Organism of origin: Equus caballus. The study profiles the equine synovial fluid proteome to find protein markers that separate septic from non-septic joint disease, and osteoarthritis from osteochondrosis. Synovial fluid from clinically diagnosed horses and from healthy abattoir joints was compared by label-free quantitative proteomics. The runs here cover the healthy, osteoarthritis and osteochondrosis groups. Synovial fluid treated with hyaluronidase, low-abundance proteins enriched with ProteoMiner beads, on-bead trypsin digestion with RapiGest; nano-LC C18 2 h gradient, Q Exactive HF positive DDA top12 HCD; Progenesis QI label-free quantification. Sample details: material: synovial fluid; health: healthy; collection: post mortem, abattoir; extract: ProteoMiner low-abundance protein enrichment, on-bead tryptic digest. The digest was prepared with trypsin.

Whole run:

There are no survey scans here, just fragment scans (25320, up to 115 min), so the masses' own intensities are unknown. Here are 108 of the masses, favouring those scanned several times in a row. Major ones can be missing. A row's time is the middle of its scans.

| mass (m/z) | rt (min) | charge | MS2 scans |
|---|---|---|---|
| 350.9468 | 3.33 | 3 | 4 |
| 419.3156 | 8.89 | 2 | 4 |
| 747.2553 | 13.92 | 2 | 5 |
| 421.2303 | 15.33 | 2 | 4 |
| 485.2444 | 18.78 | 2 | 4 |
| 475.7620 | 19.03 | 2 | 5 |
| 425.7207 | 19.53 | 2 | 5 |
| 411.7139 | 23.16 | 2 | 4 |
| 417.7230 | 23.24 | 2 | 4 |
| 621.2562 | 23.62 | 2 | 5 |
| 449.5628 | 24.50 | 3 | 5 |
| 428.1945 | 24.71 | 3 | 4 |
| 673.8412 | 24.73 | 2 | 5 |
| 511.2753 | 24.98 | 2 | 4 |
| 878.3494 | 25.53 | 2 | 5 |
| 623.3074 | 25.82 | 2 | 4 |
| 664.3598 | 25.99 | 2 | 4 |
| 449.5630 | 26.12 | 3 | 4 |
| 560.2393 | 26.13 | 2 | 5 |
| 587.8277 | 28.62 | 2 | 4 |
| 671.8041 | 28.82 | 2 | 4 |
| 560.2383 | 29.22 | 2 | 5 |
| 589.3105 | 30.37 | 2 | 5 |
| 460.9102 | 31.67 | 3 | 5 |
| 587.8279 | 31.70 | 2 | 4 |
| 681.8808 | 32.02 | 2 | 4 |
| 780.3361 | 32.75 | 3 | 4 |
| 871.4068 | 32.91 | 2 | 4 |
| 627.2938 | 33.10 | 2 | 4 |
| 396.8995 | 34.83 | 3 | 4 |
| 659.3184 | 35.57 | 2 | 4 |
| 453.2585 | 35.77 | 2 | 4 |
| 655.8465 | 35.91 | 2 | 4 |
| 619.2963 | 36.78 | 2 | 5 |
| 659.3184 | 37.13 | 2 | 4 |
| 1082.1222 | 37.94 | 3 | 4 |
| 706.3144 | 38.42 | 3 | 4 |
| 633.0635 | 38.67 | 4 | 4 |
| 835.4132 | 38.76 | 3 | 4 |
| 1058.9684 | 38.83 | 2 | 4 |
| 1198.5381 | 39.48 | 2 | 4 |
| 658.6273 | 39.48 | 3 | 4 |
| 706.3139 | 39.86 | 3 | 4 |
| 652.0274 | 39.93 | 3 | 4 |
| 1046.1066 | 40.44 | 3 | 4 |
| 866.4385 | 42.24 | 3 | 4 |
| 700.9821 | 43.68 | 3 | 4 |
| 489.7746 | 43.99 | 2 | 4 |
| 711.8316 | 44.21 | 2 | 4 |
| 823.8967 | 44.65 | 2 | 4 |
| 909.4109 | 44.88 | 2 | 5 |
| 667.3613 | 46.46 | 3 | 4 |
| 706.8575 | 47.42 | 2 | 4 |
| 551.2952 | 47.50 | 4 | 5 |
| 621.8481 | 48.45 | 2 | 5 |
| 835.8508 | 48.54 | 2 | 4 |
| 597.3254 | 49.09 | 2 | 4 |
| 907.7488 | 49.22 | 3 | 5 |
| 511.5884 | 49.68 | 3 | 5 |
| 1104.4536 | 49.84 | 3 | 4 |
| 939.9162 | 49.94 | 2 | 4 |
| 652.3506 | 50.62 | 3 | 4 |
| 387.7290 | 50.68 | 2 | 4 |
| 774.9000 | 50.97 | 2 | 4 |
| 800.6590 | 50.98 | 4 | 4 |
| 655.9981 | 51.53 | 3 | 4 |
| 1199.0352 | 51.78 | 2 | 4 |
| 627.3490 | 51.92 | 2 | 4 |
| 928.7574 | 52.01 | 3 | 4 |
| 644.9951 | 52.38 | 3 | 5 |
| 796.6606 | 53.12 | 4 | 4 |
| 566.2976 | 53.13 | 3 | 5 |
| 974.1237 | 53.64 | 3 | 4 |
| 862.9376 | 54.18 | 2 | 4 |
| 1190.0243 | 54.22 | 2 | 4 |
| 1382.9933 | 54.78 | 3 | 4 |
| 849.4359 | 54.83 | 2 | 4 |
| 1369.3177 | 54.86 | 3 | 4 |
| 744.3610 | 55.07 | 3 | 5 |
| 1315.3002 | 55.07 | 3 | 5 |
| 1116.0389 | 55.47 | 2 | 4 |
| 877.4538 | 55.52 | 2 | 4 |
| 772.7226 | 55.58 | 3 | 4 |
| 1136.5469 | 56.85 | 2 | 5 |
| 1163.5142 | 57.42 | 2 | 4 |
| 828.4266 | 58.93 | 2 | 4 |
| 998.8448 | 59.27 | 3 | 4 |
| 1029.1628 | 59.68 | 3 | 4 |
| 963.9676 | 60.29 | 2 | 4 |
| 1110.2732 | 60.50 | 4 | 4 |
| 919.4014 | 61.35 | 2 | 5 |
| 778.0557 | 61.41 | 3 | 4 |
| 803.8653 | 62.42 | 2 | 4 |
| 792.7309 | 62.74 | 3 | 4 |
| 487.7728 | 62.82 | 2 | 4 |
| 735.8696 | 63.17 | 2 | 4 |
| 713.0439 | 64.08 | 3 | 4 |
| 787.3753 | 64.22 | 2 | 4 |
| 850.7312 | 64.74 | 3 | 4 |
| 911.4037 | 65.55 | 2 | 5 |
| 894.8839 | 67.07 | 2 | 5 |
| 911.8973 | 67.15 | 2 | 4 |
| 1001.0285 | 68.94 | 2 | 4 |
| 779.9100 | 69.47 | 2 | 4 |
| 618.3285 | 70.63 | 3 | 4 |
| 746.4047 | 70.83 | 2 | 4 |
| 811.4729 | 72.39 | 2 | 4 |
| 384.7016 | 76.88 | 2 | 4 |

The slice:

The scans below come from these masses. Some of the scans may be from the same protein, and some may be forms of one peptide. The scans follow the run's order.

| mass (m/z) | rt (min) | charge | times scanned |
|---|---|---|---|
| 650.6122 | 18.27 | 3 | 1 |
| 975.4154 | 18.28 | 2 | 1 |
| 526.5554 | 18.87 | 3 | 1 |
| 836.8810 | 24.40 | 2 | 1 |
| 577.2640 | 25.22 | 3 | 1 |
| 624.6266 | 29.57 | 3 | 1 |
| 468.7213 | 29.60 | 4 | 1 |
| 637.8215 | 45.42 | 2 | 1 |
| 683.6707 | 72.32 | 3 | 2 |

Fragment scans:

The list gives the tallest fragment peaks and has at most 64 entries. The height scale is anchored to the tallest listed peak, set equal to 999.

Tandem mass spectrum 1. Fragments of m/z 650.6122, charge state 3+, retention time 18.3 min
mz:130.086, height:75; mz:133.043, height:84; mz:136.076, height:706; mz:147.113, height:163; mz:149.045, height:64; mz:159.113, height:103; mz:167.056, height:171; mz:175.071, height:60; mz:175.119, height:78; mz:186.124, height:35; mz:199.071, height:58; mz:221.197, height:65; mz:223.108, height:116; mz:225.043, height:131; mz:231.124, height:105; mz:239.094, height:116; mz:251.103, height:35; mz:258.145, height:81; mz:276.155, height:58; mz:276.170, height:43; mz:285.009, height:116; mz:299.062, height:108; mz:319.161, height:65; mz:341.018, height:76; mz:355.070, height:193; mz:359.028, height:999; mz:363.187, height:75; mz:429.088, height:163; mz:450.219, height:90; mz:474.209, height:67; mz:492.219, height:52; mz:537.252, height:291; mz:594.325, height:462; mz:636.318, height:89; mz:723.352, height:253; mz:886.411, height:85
Explained peaks: 147.11 [y1]; 276.16 [y2]; 363.19 [y3]; 450.22 [y4]; 537.25 [y5]; 636.32 [y6]; 723.35 [y7]; 886.41 [y8]; 130.09 [y1-NH3]; 258.15 [y2-H2O]; 492.22 [b4-H2O]; 133.04 [imm C(cam)]; 136.08 [imm Y]
Assignment: EDKHYGC[+57.0215]SSYSVSSSEK - 99%
From: Cathepsin B (CTSB, A0A3Q2LB56)

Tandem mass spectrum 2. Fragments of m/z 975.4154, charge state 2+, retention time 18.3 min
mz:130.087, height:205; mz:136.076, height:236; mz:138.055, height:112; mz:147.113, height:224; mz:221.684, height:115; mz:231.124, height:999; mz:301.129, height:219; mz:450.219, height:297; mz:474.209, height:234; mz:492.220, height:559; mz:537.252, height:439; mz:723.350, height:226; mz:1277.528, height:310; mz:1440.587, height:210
The same neutral mass as scan 1, in a different charge state and at about the same time. The peaks in common include scan 1's y1, y4, y5 and y7.
Explained peaks: 147.11 [y1]; 450.22 [y4]; 537.25 [y5]; 723.35 [y7]; 1277.53 [y12]; 1440.59 [y13]; 130.09 [y1-NH3]; 492.22 [b4-H2O]; 301.13 [internal HY]; 136.08 [imm Y]
Assignment: EDKHYGC[+57.0215]SSYSVSSSEK - 90%
From: Cathepsin B (CTSB, A0A3Q2LB56)

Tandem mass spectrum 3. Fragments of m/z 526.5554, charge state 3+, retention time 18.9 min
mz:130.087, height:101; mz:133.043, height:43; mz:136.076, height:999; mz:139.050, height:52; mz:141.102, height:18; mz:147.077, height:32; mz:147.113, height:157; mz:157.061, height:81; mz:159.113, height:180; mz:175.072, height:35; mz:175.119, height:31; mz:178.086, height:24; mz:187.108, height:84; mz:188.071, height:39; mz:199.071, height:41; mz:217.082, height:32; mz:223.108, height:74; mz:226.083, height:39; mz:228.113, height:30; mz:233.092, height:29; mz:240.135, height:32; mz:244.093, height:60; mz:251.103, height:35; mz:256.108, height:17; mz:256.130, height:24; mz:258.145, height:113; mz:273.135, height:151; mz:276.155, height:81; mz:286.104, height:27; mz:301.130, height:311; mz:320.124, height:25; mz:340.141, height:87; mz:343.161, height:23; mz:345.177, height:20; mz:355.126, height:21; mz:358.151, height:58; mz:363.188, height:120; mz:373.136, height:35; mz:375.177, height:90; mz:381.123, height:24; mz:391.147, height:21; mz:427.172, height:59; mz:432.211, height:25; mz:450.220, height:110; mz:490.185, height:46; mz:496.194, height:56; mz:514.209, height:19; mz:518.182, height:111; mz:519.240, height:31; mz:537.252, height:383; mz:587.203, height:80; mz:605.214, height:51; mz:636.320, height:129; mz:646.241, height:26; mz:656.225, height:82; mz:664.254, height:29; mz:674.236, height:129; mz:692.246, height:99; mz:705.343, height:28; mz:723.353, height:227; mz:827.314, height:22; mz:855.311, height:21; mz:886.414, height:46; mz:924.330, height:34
Relative to scan 1, the neutral mass is about 372.17 Da lighter. Recurring here: scan 1's y1, y2, y3, y4, y5, y6, y7 and y8.
Explained peaks: 147.11 [y1]; 276.16 [y2]; 363.19 [y3]; 450.22 [y4]; 537.25 [y5]; 636.32 [y6]; 723.35 [y7]; 886.41 [y8]; 301.13 [b2]; 358.15 [b3]; 518.18 [b4]; 605.21 [b5]; 692.25 [b6]; 855.31 [b7]; 130.09 [y1-NH3]; 258.15 [y2-H2O]; 345.18 [y3-H2O]; 432.21 [y4-H2O]; 519.24 [y5-H2O]; 705.34 [y7-H2O]; 340.14 [b3-H2O]; 587.20 [b5-H2O]; 674.24 [b6-H2O]; 924.33 [b8-H2O]; 273.14 [a2]; 490.19 [a4]; 664.25 [a6]; 827.31 [a7]; 147.08 [internal SS-CO]; 157.06 [internal SS-H2O]; 159.11 [internal SV-CO]; 175.07 [internal SS]; 187.11 [internal SV]; 199.07 [internal SE-H2O]; 217.08 [internal SE]; 223.11 [internal SY-CO]; 233.09 [internal SY-H2O]; 251.10 [internal SY]; 381.12 [internal YGC[+57.0215]]; 391.15 [internal SSSE]; 133.04 [imm C(cam)]; 136.08 [imm Y]
Assignment: HYGC[+57.0215]SSYSVSSSEK - 99%
From: Cathepsin B (CTSB, A0A3Q2LB56)

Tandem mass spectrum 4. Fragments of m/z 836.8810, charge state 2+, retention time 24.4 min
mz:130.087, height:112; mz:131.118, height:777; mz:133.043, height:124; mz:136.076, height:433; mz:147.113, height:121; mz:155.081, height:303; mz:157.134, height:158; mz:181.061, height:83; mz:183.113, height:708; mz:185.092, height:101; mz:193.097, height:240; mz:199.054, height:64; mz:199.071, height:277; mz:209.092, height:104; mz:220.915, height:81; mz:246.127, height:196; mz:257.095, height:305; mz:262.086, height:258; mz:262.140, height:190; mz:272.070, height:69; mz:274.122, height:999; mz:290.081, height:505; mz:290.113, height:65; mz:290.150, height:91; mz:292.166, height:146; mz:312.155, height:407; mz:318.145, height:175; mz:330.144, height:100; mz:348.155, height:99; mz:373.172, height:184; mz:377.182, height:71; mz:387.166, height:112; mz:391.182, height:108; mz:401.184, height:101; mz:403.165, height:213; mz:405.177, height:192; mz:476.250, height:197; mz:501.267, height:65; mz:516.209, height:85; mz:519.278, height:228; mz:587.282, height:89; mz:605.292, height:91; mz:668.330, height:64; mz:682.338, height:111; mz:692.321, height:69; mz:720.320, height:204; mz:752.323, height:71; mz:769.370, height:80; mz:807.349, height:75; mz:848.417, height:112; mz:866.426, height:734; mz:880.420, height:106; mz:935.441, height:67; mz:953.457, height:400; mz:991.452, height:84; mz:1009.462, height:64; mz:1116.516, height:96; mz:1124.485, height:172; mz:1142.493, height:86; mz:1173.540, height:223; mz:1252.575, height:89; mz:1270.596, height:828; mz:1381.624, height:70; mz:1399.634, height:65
Explained peaks: 147.11 [y1]; 262.14 [y2]; 391.18 [y3]; 519.28 [y4]; 682.34 [y5]; 769.37 [y6]; 866.43 [y7]; 953.46 [y8]; 1116.52 [y9]; 1173.54 [y10]; 1270.60 [y11]; 1399.63 [y12]; 274.12 [b2]; 403.17 [b3]; 130.09 [y1-NH3]; 373.17 [y3-H2O]; 501.27 [y4-H2O]; 848.42 [y7-H2O]; 935.44 [y8-H2O]; 1252.58 [y11-H2O]; 1381.62 [y12-H2O]; 246.13 [a2]; 155.08 [internal PG]; 185.09 [internal SP]; 262.09 [internal C[+57.0215]E-CO]; 272.07 [internal C[+57.0215]E-H2O]; 290.08 [internal C[+57.0215]E]; 292.17 [internal YK]; 318.15 [internal PGY]; 330.14 [internal YSP-H2O]; 348.16 [internal YSP]; 405.18 [internal PGYS]; 476.25 [internal PSYK]; 605.29 [internal PSYKE]; 720.32 [internal PSYKED]; 133.04 [imm C(cam)]; 136.08 [imm Y]
Assignment: IC[+57.0215]EPGYSPSYKEDK - 99%
From: Cathepsin B (CTSB, A0A3Q2LB56)

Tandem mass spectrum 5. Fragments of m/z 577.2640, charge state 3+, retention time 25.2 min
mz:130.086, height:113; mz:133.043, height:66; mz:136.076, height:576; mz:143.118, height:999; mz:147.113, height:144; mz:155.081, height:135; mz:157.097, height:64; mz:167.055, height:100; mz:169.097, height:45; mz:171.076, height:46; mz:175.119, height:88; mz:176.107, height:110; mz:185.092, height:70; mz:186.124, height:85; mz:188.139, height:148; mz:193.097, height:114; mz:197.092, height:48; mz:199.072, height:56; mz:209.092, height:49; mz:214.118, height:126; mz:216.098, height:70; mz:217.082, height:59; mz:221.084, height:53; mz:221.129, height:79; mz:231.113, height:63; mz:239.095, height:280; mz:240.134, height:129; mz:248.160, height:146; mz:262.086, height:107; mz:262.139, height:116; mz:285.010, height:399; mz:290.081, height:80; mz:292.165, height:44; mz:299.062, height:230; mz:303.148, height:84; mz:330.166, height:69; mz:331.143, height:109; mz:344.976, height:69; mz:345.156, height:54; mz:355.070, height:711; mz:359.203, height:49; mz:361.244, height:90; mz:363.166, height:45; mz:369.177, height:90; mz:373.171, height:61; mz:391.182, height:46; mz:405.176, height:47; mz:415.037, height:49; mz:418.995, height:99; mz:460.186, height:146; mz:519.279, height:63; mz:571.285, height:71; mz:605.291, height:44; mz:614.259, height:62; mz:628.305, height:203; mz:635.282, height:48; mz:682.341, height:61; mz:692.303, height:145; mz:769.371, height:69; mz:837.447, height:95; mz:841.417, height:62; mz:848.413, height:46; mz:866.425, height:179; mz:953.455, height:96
Compared with scan 4, this peptide measures about 57.02 Da heavier. Recurring here: that scan's y1, y2, y3, y4, y5, y6, y7 and y8. Shifted by that mass: scan 4's b2 to 331.14, b3 to 460.19.
Explained peaks: 147.11 [y1]; 262.14 [y2]; 391.18 [y3]; 519.28 [y4]; 682.34 [y5]; 769.37 [y6]; 866.43 [y7]; 953.46 [y8]; 331.14 [b2]; 460.19 [b3]; 614.26 [b5]; 130.09 [y1-NH3]; 373.17 [y3-H2O]; 848.41 [y7-H2O]; 143.12 [a1]; 303.15 [a2]; 405.18 [internal PGYS]; 605.29 [internal PSYKE]; 133.04 [imm C(cam)]; 136.08 [imm Y]
Assignment: [+57.0215]-IC[+57.0215]EPGYSPSYKEDK - 90%
From: Cathepsin B (CTSB, A0A3Q2LB56)

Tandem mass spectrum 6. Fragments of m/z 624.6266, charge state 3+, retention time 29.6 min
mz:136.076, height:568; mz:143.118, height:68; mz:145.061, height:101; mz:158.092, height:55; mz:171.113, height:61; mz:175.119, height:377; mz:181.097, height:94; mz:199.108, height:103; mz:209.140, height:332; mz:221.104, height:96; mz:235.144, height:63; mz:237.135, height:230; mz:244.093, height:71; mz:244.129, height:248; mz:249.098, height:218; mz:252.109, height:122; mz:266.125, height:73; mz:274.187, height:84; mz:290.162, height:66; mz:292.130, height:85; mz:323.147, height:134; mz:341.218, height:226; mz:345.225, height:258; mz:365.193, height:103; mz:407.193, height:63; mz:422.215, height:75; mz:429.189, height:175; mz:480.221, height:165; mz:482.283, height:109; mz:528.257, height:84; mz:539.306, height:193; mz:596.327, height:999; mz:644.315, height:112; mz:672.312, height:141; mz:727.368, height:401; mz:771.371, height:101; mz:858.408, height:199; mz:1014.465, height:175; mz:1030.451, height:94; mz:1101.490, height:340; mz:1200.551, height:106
Explained peaks: 175.12 [y1]; 274.19 [y2]; 345.23 [y3]; 482.28 [y4]; 539.31 [y5]; 596.33 [y6]; 727.37 [y7]; 858.41 [y8]; 1030.45 [y10]; 1101.49 [y11]; 1200.55 [y12]; 145.06 [b2]; 244.13 [b3]; 407.19 [b4]; 672.31 [b6]; 771.37 [b7]; 1014.47 [b10]; 158.09 [y1-NH3]; 644.32 [a6]; 143.12 [internal VA-CO]; 171.11 [internal VA]; 209.14 [internal HV-CO]; 237.14 [internal HV]; 244.09 [internal AGD]; 252.11 [internal GGH]; 266.13 [internal QH]; 292.13 [internal YQ]; 323.15 [internal GGHA]; 365.19 [internal QHV]; 429.19 [internal YQH]; 528.26 [internal VYQH]; 136.08 [imm Y]
Assignment: SGVYQHVAGDMMGGHAVR - 99%
From: Cathepsin B (CTSB, A0A3Q2LB56)

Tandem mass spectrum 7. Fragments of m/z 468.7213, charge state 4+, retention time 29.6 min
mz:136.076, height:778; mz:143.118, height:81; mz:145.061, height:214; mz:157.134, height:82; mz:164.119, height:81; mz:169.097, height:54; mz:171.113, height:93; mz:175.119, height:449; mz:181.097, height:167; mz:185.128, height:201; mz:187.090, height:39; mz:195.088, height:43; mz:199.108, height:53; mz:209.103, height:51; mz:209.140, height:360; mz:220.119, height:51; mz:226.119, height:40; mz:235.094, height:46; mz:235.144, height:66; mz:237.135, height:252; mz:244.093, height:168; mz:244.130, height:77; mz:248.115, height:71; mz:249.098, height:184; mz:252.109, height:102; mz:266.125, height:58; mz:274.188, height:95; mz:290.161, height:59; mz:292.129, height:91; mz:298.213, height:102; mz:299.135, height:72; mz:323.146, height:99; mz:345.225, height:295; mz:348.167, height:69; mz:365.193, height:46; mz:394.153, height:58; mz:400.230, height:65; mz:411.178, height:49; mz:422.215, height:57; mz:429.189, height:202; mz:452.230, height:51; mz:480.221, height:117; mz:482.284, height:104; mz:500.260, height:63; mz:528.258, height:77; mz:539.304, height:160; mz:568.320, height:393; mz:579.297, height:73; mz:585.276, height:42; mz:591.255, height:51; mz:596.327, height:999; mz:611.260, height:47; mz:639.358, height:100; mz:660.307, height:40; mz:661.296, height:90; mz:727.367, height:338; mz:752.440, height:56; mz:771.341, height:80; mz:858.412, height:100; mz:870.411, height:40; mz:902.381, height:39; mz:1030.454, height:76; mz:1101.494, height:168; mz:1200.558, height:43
The same neutral mass as scan 6, at another charge and at about the same time. Shared peaks include scan 6's y4, y5, y6, y7, y8, y10, y11 and y12.
Explained peaks: 175.12 [y1]; 274.19 [y2]; 345.23 [y3]; 482.28 [y4]; 539.30 [y5]; 596.33 [y6]; 727.37 [y7]; 858.41 [y8]; 1030.45 [y10]; 1101.49 [y11]; 1200.56 [y12]; 145.06 [b2]; 244.13 [b3]; 579.30 [y6-NH3]; 660.31 [y13-H2O++]; 226.12 [b3-H2O]; 143.12 [internal VA-CO]; 171.11 [internal VA]; 195.09 [internal GH]; 209.10 [internal HA]; 209.14 [internal HV-CO]; 237.14 [internal HV]; 244.09 [internal AGD]; 252.11 [internal GGH]; 266.13 [internal QH]; 292.13 [internal YQ]; 323.15 [internal GGHA]; 365.19 [internal QHV]; 429.19 [internal YQH]; 528.26 [internal VYQH]; 136.08 [imm Y]
Assignment: SGVYQHVAGDMMGGHAVR - 99%
From: Cathepsin B (CTSB, A0A3Q2LB56)

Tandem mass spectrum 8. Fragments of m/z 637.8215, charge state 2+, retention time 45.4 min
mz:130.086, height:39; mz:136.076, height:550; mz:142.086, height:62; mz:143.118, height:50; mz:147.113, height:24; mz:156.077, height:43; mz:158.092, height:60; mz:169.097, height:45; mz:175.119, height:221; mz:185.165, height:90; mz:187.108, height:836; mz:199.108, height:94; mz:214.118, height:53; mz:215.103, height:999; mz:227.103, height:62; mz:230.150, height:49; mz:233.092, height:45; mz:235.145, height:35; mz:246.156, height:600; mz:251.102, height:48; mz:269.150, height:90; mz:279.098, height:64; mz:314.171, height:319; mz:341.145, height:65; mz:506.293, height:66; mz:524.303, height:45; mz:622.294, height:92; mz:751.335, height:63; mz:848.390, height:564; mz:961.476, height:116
Explained peaks: 175.12 [y1]; 246.16 [y2]; 622.29 [y5]; 751.34 [y6]; 848.39 [y7]; 961.48 [y8]; 215.10 [b2]; 314.17 [b3]; 524.30 [b5]; 158.09 [y1-NH3]; 506.29 [b5-H2O]; 187.11 [a2]; 199.11 [internal PE-CO]; 227.10 [internal PE]; 341.15 [internal PEN]
Assignment: DVVLPENFDAR - 99%
From: Cathepsin B (CTSB, A0A3Q2LB56)

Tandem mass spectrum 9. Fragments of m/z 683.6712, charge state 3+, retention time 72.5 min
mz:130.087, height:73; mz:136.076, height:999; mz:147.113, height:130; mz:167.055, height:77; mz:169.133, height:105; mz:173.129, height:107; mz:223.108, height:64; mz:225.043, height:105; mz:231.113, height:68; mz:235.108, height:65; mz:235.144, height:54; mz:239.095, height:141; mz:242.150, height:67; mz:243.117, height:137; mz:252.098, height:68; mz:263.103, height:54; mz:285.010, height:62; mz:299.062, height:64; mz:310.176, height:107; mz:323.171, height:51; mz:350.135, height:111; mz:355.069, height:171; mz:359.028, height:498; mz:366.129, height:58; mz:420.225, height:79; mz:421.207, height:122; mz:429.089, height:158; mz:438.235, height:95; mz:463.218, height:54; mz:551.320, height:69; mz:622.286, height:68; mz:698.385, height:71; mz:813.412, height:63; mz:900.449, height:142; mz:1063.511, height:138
Explained peaks: 147.11 [y1]; 310.18 [y2]; 438.24 [y3]; 551.32 [y4]; 698.39 [y5]; 813.41 [y6]; 900.45 [y7]; 1063.51 [y8]; 130.09 [y1-NH3]; 420.23 [y3-H2O]; 421.21 [y3-NH3]; 252.10 [b3-NH3]; 622.29 [b7-NH3]; 235.11 [internal DF-CO]; 242.15 [internal LQ]; 263.10 [internal DF]; 350.14 [internal SDF]; 366.13 [internal YSD]; 463.22 [internal SDFL]; 136.08 [imm Y]
Assignment: NGPVEAAFTVYSDFLQYK - 90%
From: Cathepsin B (CTSB, A0A3Q2LB56)

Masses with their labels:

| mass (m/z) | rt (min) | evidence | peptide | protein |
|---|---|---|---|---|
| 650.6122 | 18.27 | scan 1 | EDKHYGC[+57.0215]SSYSVSSSEK | CTSB |
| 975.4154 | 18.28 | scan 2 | EDKHYGC[+57.0215]SSYSVSSSEK | CTSB |
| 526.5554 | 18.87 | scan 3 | HYGC[+57.0215]SSYSVSSSEK | CTSB |
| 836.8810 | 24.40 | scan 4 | IC[+57.0215]EPGYSPSYKEDK | CTSB |
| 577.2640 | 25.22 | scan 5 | [+57.0215]-IC[+57.0215]EPGYSPSYKEDK | CTSB |
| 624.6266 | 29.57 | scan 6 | SGVYQHVAGDMMGGHAVR | CTSB |
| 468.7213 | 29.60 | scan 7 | SGVYQHVAGDMMGGHAVR | CTSB |
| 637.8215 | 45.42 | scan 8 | DVVLPENFDAR | CTSB |
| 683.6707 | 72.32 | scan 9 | NGPVEAAFTVYSDFLQYK | CTSB |

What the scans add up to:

- Scans 1, 2, 3, 4, 5, 6, 7, 8 and 9: 6 peptides of Cathepsin B (CTSB, A0A3Q2LB56). These scans cover residues 121-131, 255-282 and 291-326 of its 384 residues.